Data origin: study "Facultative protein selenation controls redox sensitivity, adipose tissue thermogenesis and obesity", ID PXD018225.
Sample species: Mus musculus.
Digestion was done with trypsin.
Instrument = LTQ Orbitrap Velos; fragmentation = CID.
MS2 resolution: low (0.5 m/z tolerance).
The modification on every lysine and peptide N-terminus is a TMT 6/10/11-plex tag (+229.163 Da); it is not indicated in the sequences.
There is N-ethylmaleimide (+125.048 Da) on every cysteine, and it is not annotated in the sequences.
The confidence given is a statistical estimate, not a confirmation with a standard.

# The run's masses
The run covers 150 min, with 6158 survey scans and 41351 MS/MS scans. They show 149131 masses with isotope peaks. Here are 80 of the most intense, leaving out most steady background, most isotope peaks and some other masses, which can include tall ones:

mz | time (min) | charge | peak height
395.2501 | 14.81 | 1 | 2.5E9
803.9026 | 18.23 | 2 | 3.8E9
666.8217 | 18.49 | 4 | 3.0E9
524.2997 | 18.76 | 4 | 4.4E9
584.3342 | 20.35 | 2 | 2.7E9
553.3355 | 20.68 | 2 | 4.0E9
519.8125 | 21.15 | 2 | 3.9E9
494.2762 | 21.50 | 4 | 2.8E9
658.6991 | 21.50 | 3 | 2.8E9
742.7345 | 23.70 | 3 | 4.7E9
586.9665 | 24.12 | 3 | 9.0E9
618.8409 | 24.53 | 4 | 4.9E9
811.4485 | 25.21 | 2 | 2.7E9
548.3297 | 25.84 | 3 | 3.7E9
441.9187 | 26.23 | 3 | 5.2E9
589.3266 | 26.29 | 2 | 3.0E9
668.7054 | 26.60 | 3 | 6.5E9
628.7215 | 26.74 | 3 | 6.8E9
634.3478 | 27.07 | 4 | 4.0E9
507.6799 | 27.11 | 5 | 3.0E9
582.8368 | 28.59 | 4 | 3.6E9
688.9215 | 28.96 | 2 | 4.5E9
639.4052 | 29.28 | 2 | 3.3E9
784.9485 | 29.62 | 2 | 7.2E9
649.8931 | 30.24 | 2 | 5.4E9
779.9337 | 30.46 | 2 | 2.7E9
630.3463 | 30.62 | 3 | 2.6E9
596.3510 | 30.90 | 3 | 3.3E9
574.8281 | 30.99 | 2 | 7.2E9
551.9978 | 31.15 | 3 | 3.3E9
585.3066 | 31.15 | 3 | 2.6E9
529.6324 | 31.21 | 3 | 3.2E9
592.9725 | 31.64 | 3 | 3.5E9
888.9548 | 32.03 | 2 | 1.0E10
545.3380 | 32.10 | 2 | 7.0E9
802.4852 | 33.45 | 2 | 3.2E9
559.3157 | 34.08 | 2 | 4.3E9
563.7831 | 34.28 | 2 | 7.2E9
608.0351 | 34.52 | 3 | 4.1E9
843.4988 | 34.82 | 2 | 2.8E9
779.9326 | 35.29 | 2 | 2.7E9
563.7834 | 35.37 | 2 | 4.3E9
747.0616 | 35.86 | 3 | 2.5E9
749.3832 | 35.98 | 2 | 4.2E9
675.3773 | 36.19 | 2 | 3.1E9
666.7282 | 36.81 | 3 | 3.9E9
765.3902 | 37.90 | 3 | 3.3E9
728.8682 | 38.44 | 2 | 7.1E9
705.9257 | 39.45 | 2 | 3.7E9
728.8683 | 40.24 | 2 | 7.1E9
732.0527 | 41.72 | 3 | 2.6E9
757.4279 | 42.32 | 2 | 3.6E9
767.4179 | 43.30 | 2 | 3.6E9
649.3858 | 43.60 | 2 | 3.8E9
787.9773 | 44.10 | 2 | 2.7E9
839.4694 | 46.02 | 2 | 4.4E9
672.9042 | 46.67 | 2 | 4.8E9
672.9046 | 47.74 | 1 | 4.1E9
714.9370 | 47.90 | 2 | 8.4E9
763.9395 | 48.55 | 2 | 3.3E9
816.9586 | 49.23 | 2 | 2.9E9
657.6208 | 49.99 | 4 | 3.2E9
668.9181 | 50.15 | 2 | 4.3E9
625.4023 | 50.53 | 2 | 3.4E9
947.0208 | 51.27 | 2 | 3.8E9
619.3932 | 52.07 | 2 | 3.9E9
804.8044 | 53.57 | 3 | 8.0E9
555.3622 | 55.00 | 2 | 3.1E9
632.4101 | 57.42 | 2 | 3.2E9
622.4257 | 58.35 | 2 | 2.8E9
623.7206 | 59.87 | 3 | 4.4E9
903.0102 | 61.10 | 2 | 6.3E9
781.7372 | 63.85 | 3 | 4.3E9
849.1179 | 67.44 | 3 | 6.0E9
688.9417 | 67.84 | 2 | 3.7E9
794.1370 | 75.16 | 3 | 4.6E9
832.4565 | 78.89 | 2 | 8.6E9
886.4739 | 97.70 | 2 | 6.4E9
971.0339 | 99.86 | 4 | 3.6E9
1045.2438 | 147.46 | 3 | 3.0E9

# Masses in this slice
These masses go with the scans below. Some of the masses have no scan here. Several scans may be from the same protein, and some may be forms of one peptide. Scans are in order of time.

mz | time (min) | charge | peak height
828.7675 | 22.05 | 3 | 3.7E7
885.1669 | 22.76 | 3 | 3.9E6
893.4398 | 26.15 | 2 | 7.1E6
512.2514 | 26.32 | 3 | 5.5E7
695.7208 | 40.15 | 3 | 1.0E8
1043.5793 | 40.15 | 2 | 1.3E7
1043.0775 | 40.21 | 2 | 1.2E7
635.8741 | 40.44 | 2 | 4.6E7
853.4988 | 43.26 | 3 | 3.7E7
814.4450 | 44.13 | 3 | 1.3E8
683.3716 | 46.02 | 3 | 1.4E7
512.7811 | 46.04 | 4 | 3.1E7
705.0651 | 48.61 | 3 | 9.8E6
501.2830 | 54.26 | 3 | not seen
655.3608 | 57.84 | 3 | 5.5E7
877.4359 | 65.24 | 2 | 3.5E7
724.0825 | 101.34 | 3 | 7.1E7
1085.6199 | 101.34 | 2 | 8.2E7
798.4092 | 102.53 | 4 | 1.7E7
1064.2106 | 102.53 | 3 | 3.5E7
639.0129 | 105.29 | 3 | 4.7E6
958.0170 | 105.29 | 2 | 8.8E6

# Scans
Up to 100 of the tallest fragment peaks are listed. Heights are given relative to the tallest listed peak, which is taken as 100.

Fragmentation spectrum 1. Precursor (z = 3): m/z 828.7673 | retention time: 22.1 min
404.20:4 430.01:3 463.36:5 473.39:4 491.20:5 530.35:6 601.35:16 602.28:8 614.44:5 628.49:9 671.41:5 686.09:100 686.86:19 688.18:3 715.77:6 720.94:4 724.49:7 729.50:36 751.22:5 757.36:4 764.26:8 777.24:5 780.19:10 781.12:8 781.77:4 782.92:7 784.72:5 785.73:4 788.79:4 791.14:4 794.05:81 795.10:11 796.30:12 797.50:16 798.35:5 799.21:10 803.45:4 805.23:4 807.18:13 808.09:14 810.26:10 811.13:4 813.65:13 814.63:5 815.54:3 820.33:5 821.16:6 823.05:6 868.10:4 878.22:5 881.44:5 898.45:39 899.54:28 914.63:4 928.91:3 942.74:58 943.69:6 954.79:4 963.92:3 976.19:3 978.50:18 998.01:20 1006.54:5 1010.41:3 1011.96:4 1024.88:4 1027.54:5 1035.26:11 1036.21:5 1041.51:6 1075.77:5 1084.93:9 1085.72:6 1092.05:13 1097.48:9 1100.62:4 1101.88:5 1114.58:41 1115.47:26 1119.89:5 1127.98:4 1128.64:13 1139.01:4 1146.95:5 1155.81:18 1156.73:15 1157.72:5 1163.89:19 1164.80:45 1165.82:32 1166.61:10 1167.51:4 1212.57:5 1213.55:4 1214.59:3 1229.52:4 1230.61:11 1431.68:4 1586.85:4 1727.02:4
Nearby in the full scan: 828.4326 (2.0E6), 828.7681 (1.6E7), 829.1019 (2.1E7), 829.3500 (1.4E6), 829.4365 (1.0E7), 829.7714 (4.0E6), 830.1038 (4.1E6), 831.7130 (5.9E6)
Fragment annotation: 530.35 y5, 601.35 y6 +A, 1027.54 y10, 1114.58 y11 +S, 1229.52 y12 +D, 1084.93 y18^2, 404.20 b2 +SS, 491.20 b3 +S, 628.49 b7^2, 686.09 b8^2 +D, 729.50 b9^2 +S, 942.74 b13^2, 1006.54 b15^2 +AG, 1035.26 b16^2 +G, 1092.05 b17^2 +I, 1155.81 b18^2 +Q, 1097.48 y11-NH3, 463.36 a3, 794.05 y13^2 or b10^2, 898.45 y9 or b6, 602.28 y6 isotope, 1115.47 y11 isotope
Candidates:
1. SSSPYFKDSEPAEAGGIQR	99%
From: Sorting nexin-9 (Snx9, Q91VH2)

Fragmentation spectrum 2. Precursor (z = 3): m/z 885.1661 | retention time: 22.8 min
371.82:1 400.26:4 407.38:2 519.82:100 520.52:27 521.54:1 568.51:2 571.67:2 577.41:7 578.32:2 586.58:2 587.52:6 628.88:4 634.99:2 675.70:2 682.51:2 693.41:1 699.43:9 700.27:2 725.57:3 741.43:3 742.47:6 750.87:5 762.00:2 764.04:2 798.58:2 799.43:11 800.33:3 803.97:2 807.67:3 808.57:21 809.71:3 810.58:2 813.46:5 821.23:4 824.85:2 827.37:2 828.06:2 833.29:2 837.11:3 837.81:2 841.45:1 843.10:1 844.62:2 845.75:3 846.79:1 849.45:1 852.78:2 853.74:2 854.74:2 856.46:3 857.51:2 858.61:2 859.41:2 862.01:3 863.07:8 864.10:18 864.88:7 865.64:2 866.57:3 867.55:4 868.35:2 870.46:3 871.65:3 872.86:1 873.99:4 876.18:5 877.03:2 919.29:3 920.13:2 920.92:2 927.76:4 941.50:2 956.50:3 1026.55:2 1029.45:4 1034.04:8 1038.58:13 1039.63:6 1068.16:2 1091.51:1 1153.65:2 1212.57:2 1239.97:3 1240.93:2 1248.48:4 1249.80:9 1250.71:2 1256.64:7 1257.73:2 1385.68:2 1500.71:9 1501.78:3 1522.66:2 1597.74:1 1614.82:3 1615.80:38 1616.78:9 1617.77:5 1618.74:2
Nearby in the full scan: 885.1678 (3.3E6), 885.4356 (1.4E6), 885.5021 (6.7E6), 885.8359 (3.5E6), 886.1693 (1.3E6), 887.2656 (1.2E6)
Fragment annotation: 520.52 y8^2, 1034.04 y17^2, 577.41 b8^2, 1239.97 b19^2, 799.43 b12-NH3^2, 864.10 y14^2 or b13^2
Candidates:
1. RISNLLNIM[Oxidation]EPSLLQFYISR as its M+1 isotope	40%
2. PQTQGLAKDAWEIPRESLR	15%
More than one peptide fits the precursor and some of the fragments.
From: Ubiquitin carboxyl-terminal hydrolase 33 (Usp33, Q8R5K2), if the peptide is right

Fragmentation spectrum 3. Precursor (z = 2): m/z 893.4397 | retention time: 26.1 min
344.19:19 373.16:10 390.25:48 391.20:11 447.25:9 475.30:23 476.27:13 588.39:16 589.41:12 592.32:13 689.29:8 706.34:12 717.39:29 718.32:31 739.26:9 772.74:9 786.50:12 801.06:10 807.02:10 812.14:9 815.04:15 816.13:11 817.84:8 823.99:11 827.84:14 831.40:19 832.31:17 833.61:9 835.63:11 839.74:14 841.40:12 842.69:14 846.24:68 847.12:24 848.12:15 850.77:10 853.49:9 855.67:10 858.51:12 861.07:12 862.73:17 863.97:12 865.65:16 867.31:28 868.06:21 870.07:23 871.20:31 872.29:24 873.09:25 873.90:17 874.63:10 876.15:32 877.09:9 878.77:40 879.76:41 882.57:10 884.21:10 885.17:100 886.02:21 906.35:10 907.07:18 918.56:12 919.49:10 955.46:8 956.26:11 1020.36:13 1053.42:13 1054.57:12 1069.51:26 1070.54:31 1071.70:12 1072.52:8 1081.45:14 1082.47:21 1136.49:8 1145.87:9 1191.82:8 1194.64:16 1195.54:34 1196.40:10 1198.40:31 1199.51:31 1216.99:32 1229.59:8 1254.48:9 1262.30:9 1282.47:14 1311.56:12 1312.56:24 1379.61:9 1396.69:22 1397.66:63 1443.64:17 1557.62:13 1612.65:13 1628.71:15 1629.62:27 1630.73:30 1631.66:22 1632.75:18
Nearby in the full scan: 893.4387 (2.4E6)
Fragment annotation: 390.25 y3 +NTR, 592.32 y5 +SD, 955.46 y8 +SYL, 1069.51 y9 +N, 1198.40 y10 +E, 1311.56 y11 +I, 344.19 b1 +N, 475.30 b2 +M, 588.39 b3 +I, 717.39 b4 +E, 831.40 b5 +N, 918.56 b6 +S, 1081.45 b7 +Y, 1194.64 b8 +L, 1396.69 b10 +SD, 373.16 y3-NH3, 1379.61 b10-NH3, 447.25 a2, 391.20 y3 isotope
Candidates:
1. NMIENSYLSDNTR	99%
From: Rho GTPase-activating protein 5 (Arhgap5, P97393)

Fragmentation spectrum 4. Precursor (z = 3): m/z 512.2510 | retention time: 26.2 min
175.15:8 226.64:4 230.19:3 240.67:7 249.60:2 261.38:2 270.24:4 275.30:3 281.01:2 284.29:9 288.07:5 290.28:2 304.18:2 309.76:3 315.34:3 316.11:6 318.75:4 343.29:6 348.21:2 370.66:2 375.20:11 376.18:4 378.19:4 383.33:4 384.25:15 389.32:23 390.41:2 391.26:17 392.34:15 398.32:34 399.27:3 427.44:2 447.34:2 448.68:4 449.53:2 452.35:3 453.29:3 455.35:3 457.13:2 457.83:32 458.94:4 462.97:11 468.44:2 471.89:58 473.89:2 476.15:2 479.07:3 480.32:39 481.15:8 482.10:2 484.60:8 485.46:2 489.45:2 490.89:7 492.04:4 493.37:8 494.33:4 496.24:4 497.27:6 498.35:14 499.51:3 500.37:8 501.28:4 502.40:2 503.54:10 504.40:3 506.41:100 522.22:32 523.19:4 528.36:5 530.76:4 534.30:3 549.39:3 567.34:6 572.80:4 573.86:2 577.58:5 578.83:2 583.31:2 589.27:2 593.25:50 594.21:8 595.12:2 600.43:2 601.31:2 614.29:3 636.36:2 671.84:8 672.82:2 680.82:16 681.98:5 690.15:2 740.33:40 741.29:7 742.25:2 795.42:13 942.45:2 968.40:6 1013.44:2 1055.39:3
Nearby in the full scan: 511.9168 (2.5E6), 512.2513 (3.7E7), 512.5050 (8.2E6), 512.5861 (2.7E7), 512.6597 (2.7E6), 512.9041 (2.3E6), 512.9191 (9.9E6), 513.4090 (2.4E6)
Fragment annotation: 175.15 y1 +R, 391.26 y3 +TD, 522.22 y4 +M, 593.25 y5 +A, 740.33 y6 +F, 968.40 y7 +C, 484.60 y7^2, 1055.39 y8 +S, 528.36 y8^2, 343.29 b1 +I, 480.32 b2 +H, 567.34 b3 +S, 284.29 b3^2, 795.42 b4 +C, 942.45 b5 +F, 471.89 b5^2, 1013.44 b6 +A, 572.80 b7^2 +M, 680.82 b9^2 +TD, 389.32 b4-H2O^2, 462.97 b5-H2O^2, 498.35 b6-H2O^2, 671.84 b9-H2O^2, 315.34 a1, 452.35 a2, 398.32 b4^2 or y9^3, 506.41 prec-H2O^3, 481.15 b2 isotope, 523.19 y4 isotope, 594.21 y5 isotope, 741.29 y6 isotope
Candidates:
1. IHSCFAMTDR	99%
From: a variant or close relative of Acyl-CoA dehydrogenase family member 10 (Acad10, Q8K370)

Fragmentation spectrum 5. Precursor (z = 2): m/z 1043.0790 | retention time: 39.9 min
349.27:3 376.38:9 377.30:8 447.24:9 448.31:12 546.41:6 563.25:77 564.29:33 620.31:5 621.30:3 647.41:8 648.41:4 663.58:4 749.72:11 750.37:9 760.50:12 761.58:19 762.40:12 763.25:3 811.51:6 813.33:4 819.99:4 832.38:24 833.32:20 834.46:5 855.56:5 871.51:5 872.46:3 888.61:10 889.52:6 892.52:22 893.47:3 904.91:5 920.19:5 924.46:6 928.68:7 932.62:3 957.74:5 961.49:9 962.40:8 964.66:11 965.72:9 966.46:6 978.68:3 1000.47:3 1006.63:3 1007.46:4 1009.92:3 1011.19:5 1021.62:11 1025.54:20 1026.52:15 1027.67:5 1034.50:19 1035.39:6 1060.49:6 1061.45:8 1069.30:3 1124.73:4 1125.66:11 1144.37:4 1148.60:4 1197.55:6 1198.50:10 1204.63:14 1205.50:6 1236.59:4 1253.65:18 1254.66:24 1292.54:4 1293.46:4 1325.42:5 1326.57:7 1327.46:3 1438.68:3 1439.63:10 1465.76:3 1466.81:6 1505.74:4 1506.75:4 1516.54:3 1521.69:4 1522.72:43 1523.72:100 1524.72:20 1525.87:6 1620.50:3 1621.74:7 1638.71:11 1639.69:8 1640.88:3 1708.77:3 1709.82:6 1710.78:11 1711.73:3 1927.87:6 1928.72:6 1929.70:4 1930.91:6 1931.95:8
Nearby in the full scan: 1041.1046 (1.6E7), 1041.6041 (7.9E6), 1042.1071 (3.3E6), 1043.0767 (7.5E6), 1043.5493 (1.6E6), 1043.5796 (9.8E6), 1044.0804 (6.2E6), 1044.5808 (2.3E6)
Fragment annotation: 376.38 y1 +K, 447.24 y2 +A, 546.41 y3 +V, 647.41 y4 +T, 760.50 y5 +L, 888.61 y6 +Q, 1025.54 y7 +H, 1124.73 y8 +V, 1253.65 y9 +E, 1465.76 y11 +PD, 1522.72 y12 +G, 1708.77 y14 +AD, 448.31 b2 +FA, 563.25 b3 +D, 620.31 b4 +G, 832.38 b6 +PD, 961.49 b7 +E, 1060.49 b8 +V, 1197.55 b9 +H, 1438.68 b11 +QL, 1638.71 b13 +TV, 1709.82 b14 +A, 871.51 y6-NH3, 1236.59 y9-NH3, 1505.74 y12-NH3, 1521.69 b12-H2O, 1621.74 b13-NH3, 349.27 a1, 564.29 b3 isotope, 648.41 y4 isotope, 889.52 y6 isotope, 1026.52 y7 isotope, 1506.75 y12-NH3 isotope, 1639.69 b13 isotope
Candidates:
1. FADGPDEVHQLTVAK	99%
From: Acyl-CoA dehydrogenase family member 10 (Acad10, Q8K370)

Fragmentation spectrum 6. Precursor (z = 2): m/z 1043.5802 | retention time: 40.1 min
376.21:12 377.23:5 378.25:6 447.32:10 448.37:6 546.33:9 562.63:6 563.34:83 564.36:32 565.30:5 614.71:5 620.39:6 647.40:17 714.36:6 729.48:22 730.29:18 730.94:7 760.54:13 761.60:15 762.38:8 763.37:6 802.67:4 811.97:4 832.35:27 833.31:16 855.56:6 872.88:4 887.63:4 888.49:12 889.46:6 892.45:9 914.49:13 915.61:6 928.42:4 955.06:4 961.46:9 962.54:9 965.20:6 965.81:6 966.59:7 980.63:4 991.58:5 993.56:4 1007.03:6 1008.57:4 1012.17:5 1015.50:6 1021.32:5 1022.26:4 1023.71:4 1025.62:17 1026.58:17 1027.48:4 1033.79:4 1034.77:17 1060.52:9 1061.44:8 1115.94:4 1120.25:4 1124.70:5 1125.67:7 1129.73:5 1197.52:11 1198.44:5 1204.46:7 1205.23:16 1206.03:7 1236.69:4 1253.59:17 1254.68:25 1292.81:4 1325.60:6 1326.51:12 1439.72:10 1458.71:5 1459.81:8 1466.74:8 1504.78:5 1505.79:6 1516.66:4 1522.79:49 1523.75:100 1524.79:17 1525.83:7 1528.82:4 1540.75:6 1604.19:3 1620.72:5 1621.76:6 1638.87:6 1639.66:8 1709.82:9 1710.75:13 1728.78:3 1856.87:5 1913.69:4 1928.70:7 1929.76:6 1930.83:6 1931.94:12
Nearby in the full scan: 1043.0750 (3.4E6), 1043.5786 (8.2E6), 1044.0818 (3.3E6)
Relative to scan 5, this peptide measures about 1.00 Da heavier. The peaks in common include that scan's b7, b8, b9, y1, y2, y3, y4 and y5.
Fragment annotation: 376.21 y1 +K, 447.32 y2 +A, 546.33 y3 +V, 647.40 y4 +T, 760.54 y5 +L, 1026.58 y7 +HQ[Deamidated], 1125.67 y8 +V, 1254.68 y9 +E, 1466.74 y11 +PD, 1523.75 y12 +G, 1638.87 y13 +D, 1709.82 y14 +A, 855.56 y14^2, 377.23 b1 +F, 620.39 b4 +ADG, 832.35 b6 +PD, 961.46 b7 +E, 1060.52 b8 +V, 1197.52 b9 +H, 1326.51 b10 +Q[Deamidated], 1439.72 b11 +L, 1540.75 b12 +T, 1639.66 b13 +V, 1710.75 b14 +A, 1008.57 y7-H2O, 1236.69 y9-H2O, 1505.79 y12-H2O, 1620.72 y13-H2O, 1522.79 b12-H2O, 563.34 b3 or y8^2, 1034.77 prec-H2O^2, 833.31 b6 isotope, 1027.48 y7 isotope, 1061.44 b8 isotope, 1198.44 b9 isotope, 1524.79 y12 isotope
Candidates:
1. FADGPDEVHQ[Deamidated]LTVAK	65%
2. FADGPDEVHQLTVAK as its M+1 isotope	25%
The extra dalton could be deamidation or an isotope peak.
From: Acyl-CoA dehydrogenase family member 10 (Acad10, Q8K370)

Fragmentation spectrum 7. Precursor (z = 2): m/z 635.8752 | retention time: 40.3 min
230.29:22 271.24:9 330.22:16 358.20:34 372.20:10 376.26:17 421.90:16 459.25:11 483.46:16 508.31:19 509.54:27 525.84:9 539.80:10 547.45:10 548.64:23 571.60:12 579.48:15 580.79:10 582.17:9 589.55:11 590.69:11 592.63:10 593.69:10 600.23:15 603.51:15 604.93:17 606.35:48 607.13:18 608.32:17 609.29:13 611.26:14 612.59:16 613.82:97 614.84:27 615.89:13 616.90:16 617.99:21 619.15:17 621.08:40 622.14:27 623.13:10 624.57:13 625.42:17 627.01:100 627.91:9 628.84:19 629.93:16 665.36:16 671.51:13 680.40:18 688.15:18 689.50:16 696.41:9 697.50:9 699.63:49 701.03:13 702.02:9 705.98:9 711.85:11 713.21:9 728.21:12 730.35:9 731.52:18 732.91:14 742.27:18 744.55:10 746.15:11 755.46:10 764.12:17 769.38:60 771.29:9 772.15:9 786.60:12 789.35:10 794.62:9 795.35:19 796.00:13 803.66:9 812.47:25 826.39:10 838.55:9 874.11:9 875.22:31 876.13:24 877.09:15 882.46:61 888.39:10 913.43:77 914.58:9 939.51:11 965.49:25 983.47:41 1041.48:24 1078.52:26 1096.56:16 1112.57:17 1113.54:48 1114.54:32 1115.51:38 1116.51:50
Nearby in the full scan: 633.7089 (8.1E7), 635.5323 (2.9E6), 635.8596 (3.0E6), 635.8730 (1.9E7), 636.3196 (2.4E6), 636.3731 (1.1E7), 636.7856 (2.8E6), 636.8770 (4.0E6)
Fragment annotation: 665.36 y5, 812.47 y6 +F, 913.43 y7 +T, 358.20 b1 +Q, 459.25 b2 +T, 606.35 b3 +F, 769.38 b4 +Y, 882.46 b5 +L, 983.47 b6 +T, 1096.56 b7 +L, 372.20 y3-NH3, 965.49 b6-H2O, 330.22 a1, 627.01 prec-H2O^2, 914.58 y7 isotope
Candidates:
1. QTFYLTLR	99%
From: Transmembrane protein 186 (Tmem186, Q9CR76)

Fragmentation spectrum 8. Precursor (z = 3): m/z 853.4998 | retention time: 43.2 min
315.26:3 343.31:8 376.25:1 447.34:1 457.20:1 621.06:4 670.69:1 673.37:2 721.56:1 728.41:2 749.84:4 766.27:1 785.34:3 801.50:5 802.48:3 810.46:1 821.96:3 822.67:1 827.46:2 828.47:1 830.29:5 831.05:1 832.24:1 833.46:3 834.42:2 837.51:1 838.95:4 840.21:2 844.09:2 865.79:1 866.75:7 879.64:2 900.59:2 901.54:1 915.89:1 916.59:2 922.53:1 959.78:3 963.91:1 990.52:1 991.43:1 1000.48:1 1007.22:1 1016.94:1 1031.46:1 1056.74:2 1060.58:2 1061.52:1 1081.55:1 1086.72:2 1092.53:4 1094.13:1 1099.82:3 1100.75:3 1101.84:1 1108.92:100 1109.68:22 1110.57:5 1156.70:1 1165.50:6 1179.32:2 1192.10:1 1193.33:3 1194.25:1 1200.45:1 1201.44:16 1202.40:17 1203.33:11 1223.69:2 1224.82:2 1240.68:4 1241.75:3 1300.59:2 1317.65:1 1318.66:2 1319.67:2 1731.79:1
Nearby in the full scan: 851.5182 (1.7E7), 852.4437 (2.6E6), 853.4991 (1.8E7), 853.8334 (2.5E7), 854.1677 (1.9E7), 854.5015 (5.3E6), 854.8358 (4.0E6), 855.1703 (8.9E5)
Fragment annotation: 801.50 y6, 1240.68 y10, 621.06 y10^2, 749.84 y13^2 +GTV, 785.34 y14^2 +A, 866.75 y15^2 +Y, 959.78 y17^2 +SV, 1060.58 y19^2 +SN, 1108.92 y20^2 +P, 343.31 b1 +L, 827.46 b6, 830.29 b14^2, 1099.82 y20-H2O^2, 1201.44 b10-H2O, 315.26 a1, 802.48 y6 isotope, 828.47 b6 isotope, 1241.75 y10 isotope
Candidates:
1. LPSNSVYAGTVPSRVPASVAK	99%
From: Mitochondrial antiviral-signaling protein (Mavs, Q8VCF0)

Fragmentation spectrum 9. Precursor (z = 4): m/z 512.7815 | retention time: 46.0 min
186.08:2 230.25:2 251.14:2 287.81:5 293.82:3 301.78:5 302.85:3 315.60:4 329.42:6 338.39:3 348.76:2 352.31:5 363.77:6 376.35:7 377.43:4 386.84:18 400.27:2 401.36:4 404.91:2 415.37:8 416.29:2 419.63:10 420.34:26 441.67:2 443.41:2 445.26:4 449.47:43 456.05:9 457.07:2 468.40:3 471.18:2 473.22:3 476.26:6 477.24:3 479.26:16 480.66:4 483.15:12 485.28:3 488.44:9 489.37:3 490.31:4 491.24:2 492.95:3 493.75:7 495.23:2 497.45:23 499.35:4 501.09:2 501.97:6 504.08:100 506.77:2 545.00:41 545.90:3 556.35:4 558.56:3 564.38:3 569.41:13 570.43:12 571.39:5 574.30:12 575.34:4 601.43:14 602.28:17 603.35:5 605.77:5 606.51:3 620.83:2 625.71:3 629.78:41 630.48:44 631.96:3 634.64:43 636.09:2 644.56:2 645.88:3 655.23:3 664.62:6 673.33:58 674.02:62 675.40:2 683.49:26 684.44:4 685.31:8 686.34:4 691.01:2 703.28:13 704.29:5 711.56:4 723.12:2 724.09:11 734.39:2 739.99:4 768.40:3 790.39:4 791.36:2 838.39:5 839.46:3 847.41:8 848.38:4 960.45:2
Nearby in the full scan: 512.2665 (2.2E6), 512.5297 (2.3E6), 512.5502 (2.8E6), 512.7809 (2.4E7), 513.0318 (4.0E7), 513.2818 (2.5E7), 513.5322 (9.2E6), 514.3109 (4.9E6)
Fragment annotation: 376.35 y1 +K, 838.39 y4 +PHC, 419.63 y4^2, 488.44 y5^2 +H, 545.00 y6^2 +L, 601.43 y7^2 +I, 629.78 y8^2 +G, 673.33 y9^2 +S, 449.47 y9^3, 724.09 y10^2 +T, 483.15 y10^3, 602.28 b2 +WW, 703.28 b3 +T, 790.39 b4 +S, 847.41 b5 +G, 960.45 b6 +I, 574.30 a2, 675.40 a3, 603.35 b2 isotope, 704.29 b3 isotope, 791.36 b4 isotope, 839.46 y4 isotope, 848.38 b5 isotope
Candidates:
1. WWTSGILHPHCK	98%
From: a variant or close relative of Acyl-CoA dehydrogenase family member 10 (Acad10, Q8K370)

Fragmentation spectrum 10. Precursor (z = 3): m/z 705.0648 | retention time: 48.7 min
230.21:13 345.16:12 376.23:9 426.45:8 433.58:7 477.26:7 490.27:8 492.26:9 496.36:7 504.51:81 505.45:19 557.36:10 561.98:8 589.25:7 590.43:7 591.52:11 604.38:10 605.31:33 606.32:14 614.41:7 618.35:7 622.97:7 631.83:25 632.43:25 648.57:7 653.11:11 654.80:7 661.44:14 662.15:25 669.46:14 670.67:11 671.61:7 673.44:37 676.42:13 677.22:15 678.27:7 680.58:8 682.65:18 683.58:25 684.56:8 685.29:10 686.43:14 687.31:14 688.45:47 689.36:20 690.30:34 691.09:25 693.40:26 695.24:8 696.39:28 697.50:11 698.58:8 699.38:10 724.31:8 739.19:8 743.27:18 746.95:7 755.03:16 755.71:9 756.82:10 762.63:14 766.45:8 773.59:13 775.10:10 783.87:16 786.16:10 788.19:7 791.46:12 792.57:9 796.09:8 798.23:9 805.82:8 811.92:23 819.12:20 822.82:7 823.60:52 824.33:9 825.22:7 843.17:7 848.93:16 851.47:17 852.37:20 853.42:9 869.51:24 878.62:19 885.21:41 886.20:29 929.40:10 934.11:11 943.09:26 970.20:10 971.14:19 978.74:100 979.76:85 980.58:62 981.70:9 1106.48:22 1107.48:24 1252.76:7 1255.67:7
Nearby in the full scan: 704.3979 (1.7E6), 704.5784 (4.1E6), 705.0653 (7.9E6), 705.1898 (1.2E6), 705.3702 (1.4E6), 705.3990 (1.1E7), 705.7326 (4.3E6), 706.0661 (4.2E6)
Fragment annotation: 376.23 y1 +K, 490.27 y2 +N, 591.52 y3 +T, 688.45 y4 +P, 851.47 y5 +Y, 426.45 y5^2, 504.51 y6^2 +R, 561.98 y7^2 +D, 662.15 y9^2 +IS, 755.03 y11^2 +VS, 885.21 y13^2 +FL, 345.16 b1 +D, 492.26 b2 +F, 791.46 b5 +LVS, 496.36 b7^2 +IS, 1106.48 b8 +D, 631.83 b9^2 +R, 869.51 b13^2, 686.43 b4-H2O, 622.97 b9-H2O^2, 605.31 b3 or y8^2, 689.36 y4 isotope
Candidates:
1. DFLVSISDRYPTNK	98%
From: SUN domain-containing ossification factor (Suco, Q8C341)

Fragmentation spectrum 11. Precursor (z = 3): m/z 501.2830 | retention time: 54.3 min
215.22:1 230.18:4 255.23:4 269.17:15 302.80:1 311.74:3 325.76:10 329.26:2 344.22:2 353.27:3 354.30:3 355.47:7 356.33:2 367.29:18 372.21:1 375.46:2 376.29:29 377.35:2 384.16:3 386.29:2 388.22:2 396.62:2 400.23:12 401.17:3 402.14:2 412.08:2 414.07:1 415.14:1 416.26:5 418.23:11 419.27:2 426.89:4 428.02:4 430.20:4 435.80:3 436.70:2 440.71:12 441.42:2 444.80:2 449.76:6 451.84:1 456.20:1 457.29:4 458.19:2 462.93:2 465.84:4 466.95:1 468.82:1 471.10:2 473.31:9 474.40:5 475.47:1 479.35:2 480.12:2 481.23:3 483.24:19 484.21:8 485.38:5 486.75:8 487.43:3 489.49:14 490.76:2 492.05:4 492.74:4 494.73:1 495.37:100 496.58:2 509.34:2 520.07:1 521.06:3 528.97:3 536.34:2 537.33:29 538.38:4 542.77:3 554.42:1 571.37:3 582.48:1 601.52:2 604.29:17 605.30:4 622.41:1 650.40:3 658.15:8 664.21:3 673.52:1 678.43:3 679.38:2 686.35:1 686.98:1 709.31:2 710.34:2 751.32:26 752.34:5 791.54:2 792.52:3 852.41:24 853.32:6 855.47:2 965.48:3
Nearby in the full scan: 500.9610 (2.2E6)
Fragment annotation: 418.23 y3 +GWR, 604.29 y4 +W, 751.32 y5 +F, 852.41 y6 +T, 426.89 y6^2, 965.48 y7 +L, 483.24 y7^2, 400.23 b2 +VA, 537.33 b3 +H, 269.17 b3^2, 650.40 b4 +L, 325.76 b4^2, 449.76 b6^2 +TF, 571.37 b8^2 +WG, 440.71 b6-H2O^2, 367.29 b5-H2O^2 or y5-H2O^2, 376.29 y5^2 or b5^2, 495.37 prec-H2O^3, 419.27 y3 isotope, 538.38 b3 isotope, 605.30 y4 isotope, 752.34 y5 isotope, 853.32 y6 isotope
Candidates:
1. VAHLTFWGWR	99%
From: Transmembrane protein 186 (Tmem186, Q9CR76)

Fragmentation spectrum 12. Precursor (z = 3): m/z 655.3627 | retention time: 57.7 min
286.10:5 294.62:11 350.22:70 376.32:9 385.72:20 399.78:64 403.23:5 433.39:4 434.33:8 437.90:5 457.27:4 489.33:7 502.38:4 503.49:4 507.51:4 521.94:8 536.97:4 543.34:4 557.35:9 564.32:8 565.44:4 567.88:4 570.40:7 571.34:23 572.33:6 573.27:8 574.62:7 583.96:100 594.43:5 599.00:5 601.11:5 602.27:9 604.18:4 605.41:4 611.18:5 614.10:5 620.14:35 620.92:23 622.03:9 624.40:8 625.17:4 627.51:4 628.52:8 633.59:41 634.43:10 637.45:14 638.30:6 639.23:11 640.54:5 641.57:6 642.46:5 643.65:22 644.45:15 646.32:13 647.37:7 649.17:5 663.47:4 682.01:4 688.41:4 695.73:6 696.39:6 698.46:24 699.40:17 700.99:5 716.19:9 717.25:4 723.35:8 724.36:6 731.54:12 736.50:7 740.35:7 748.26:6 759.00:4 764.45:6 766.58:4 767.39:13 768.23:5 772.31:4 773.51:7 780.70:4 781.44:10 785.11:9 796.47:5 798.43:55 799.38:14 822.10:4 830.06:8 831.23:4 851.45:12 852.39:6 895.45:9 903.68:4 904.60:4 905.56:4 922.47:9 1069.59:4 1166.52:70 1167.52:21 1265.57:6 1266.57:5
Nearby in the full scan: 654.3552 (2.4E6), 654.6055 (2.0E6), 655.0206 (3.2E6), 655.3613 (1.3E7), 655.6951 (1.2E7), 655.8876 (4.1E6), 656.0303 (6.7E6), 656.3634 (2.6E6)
Fragment annotation: 564.32 y4, 663.47 y5 +V, 764.45 y6 +T, 851.45 y7 +S, 922.47 y8 +A, 1069.59 y9 +F, 1166.52 y10 +P, 583.96 y10^2, 633.59 y11^2 +V, 434.33 b2 +GF, 571.34 b3 +H, 350.22 b4^2 +Q, 798.43 b5 +V, 399.78 b5^2, 557.35 b8^2 +PFA, 700.99 b11^2 +STV, 646.32 y5-NH3, 781.44 b5-NH3, 543.34 a3, 895.45 b6 or b14^2, 572.33 b3 isotope, 647.37 y5-NH3 isotope, 799.38 b5 isotope, 852.39 y7 isotope, 1167.52 y10 isotope
Candidates:
1. GFHQVPFASTVFIER	99%
From: Glutamine--tRNA ligase (Qars1, Q8BML9)

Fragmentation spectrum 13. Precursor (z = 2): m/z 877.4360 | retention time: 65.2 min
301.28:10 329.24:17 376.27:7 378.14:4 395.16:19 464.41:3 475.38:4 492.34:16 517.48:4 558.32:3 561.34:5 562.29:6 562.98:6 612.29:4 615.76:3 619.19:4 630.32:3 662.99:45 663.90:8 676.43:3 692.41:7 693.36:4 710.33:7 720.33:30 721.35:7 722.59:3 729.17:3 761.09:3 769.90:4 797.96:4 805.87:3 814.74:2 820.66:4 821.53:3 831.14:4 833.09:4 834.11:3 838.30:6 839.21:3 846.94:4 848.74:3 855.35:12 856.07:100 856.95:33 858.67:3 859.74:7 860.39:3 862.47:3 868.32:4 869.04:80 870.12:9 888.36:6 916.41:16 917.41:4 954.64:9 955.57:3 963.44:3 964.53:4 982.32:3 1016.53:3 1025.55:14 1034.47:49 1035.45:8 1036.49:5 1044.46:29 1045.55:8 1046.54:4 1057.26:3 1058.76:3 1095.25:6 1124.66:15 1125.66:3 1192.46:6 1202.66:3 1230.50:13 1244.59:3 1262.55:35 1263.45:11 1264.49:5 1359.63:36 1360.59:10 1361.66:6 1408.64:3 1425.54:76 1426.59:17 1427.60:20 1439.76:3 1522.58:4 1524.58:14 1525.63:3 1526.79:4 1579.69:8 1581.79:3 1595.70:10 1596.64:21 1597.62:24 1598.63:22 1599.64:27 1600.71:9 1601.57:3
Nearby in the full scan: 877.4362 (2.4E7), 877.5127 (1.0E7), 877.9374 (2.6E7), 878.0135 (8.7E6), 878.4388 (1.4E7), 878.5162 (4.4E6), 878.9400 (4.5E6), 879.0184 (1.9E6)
Fragment annotation: 395.16 y3 +YGR, 710.33 y5 +WE, 838.30 y6 +Q, 1034.47 y8 +PV, 1262.55 y9 +C, 1425.54 y10 +Y, 329.24 b1 +V, 492.34 b2 +Y, 720.33 b3 +C, 916.41 b5 +PV, 1044.46 b6 +Q, 1230.50 b7 +W, 1359.63 b8 +E, 1579.69 b10 +YG, 378.14 y3-NH3, 1244.59 y9-H2O, 1408.64 y10-NH3, 301.28 a1, 464.41 a2, 721.35 b3 isotope, 839.21 y6 isotope, 917.41 b5 isotope, 1035.45 y8 isotope, 1045.55 b6 isotope, 1263.45 y9 isotope, 1360.59 b8 isotope, 1426.59 y10 isotope
Candidates:
1. VYCPVQWEYGR	99%
From: Glutamine--tRNA ligase (Qars1, Q8BML9)

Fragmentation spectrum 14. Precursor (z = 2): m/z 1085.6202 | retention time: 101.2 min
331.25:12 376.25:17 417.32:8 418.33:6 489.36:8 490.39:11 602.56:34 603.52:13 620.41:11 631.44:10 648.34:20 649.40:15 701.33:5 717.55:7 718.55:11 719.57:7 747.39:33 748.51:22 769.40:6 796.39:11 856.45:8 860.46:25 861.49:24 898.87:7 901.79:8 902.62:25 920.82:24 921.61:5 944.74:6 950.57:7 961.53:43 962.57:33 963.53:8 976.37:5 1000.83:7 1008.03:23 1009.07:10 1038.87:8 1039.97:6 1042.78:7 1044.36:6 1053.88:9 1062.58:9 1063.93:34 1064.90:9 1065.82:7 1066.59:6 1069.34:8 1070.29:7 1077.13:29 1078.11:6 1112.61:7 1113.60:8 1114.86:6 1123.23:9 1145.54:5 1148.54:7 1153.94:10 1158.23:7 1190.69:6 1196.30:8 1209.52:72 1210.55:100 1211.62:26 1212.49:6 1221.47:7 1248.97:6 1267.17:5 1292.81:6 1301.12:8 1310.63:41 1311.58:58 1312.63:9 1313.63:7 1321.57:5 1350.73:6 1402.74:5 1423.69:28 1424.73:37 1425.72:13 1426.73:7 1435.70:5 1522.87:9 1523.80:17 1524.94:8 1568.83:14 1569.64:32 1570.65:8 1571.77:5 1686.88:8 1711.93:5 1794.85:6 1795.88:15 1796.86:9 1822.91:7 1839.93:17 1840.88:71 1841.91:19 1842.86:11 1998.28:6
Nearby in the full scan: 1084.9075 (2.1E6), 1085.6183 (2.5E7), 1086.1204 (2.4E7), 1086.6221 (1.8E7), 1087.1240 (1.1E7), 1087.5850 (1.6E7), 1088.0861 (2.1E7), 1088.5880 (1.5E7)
Fragment annotation: 376.25 y1 +K, 489.36 y2 +L, 602.56 y3 +L, 717.55 y4 +D, 1112.61 y7 +YTM, 1209.52 y8 +P, 1310.63 y9 +T, 1423.69 y10 +I, 1522.87 y11 +V, 1839.93 y14 +PGY, 920.82 y14^2, 331.25 b1 +T, 648.34 b4 +PGY, 747.39 b5 +V, 860.46 b6 +I, 961.53 b7 +T, 1568.83 b12, 1794.85 b14 +LL, 1292.81 y9-H2O, 1822.91 y14-NH3, 1435.70 b11-H2O, 620.41 a4, 603.52 y3 isotope, 962.57 b7 isotope
Candidates:
1. TPGYVITPYTMDLLK	99%
From: Glutamine--tRNA ligase (Qars1, Q8BML9)

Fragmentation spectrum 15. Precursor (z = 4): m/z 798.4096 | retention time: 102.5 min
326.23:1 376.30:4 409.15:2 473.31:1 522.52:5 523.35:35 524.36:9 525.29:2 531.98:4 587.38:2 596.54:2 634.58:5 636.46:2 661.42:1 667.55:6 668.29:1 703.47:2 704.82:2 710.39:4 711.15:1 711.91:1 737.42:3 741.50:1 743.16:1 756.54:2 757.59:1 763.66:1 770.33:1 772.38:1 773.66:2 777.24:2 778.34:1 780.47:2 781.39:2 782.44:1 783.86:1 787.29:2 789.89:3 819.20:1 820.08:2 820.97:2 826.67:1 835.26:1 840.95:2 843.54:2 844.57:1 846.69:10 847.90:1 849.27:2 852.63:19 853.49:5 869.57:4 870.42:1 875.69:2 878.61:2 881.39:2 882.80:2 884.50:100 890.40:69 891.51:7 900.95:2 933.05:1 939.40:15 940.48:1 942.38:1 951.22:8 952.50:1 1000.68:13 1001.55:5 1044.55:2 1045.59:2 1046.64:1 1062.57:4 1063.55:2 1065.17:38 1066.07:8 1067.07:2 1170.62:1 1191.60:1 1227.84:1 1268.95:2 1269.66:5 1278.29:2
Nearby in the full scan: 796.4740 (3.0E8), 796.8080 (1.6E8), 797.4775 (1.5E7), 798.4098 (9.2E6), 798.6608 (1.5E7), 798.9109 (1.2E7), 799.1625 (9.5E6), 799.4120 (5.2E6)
Fragment annotation: 376.30 y1 +K, 523.35 y2 +F, 636.46 y3 +I, 737.42 y4 +T, 852.63 y5 +D, 1062.57 y7 +PL, 531.98 y7^2, 869.57 b14^2, 951.22 b15^2 +Y, 1000.68 b16^2 +V, 1065.17 b17^2 +E, 524.36 y2 isotope, 853.49 y5 isotope, 1063.55 y7 isotope
Candidates:
1. VPLAHPEDMDSSDNYVEPLDTIFK	99%
From: Rho GTPase-activating protein 5 (Arhgap5, P97393)

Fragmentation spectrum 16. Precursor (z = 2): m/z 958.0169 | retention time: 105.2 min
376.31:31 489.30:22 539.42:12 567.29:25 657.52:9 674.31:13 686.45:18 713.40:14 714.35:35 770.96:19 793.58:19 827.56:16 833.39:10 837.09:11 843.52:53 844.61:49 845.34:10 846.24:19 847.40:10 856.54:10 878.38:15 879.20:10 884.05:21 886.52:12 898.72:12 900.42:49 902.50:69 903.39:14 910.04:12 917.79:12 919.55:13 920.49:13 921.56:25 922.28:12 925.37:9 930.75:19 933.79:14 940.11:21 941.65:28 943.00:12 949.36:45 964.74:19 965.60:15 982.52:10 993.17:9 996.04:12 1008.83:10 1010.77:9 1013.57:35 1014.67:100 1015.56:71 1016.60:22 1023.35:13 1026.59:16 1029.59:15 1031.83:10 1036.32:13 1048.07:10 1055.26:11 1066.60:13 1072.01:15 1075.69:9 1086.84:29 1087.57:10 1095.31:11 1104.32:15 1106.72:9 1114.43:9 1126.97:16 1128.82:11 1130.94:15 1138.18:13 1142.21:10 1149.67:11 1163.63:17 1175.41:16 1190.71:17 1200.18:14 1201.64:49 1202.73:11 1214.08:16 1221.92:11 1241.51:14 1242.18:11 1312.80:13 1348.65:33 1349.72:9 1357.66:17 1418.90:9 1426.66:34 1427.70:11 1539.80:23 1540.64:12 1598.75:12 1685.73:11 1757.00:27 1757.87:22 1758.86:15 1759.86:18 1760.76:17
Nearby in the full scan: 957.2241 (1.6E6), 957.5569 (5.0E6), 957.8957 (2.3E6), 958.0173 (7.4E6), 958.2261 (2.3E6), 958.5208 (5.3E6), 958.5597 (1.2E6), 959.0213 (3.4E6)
Fragment annotation: 376.31 y1 +K, 489.30 y2 +L, 674.31 y4 +NA, 902.50 y5 +C, 1015.56 y6 +L, 1201.64 y7 +W, 1348.65 y8 +F, 1598.75 y10 +SY, 567.29 b3 +SSY, 714.35 b4 +F, 900.42 b5 +W, 1013.57 b6 +L, 1241.51 b7 +C, 1426.66 b9 +NA, 1539.80 b10 +L, 686.45 a4, 949.36 prec-H2O^2, 903.39 y5 isotope, 1016.60 y6 isotope, 1202.73 y7 isotope, 1349.72 y8 isotope, 1427.70 b9 isotope, 1540.64 b10 isotope
Candidates:
1. SSYFWLCNALK	99%
From: Glutamine--tRNA ligase (Qars1, Q8BML9)

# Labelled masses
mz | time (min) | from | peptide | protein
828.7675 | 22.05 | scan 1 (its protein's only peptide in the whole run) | SSSPYFKDSEPAEAGGIQR | Snx9 (rests on one peptide)
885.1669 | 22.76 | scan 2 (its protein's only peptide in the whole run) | RISNLLNIM[Oxidation]EPSLLQFYISR as its M+1 isotope (only a guess) | Usp33, if the peptide is right (rests on one peptide)
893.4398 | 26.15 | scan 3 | NMIENSYLSDNTR | Arhgap5
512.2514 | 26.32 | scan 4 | IHSCFAMTDR | a variant or close relative of Acad10
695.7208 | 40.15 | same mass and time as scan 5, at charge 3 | FADGPDEVHQLTVAK | Acad10
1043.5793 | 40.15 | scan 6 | FADGPDEVHQ[Deamidated]LTVAK (uncertain) | Acad10
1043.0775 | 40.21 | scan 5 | FADGPDEVHQLTVAK | Acad10
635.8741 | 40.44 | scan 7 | QTFYLTLR | Tmem186
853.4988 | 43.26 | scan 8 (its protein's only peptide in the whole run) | LPSNSVYAGTVPSRVPASVAK | Mavs (rests on one peptide)
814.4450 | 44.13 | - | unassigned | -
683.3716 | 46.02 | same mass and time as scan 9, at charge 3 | WWTSGILHPHCK | a variant or close relative of Acad10
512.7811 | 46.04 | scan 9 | WWTSGILHPHCK | a variant or close relative of Acad10
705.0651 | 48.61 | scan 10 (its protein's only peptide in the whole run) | DFLVSISDRYPTNK | Suco (rests on one peptide)
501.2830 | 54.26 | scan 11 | VAHLTFWGWR | Tmem186
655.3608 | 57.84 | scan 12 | GFHQVPFASTVFIER | Qars1
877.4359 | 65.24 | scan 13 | VYCPVQWEYGR | Qars1
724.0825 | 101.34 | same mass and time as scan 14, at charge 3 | TPGYVITPYTMDLLK | Qars1
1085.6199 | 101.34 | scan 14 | TPGYVITPYTMDLLK | Qars1
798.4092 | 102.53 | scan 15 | VPLAHPEDMDSSDNYVEPLDTIFK | Arhgap5
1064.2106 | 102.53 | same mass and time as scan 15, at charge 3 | VPLAHPEDMDSSDNYVEPLDTIFK | Arhgap5
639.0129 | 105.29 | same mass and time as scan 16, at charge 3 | SSYFWLCNALK | Qars1
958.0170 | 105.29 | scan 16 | SSYFWLCNALK | Qars1

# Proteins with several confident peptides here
- Scans 3 and 15: 2 peptides of Rho GTPase-activating protein 5 (Arhgap5, P97393). These scans cover residues 943-955 and 1077-1100 of its 1503 residues.
- Scans 4, 5, 6 and 9: 3 peptides of Acyl-CoA dehydrogenase family member 10 (Acad10, Q8K370) or of its close relatives.
- Scans 7 and 11: 2 peptides of Transmembrane protein 186 (Tmem186, Q9CR76). These scans cover residues 142-151 and 185-192 of its 216 residues.
- Scans 12, 13, 14 and 16: 4 peptides of Glutamine--tRNA ligase (Qars1, Q8BML9). These scans cover residues 240-254, 465-486 and 602-616 of its 775 residues.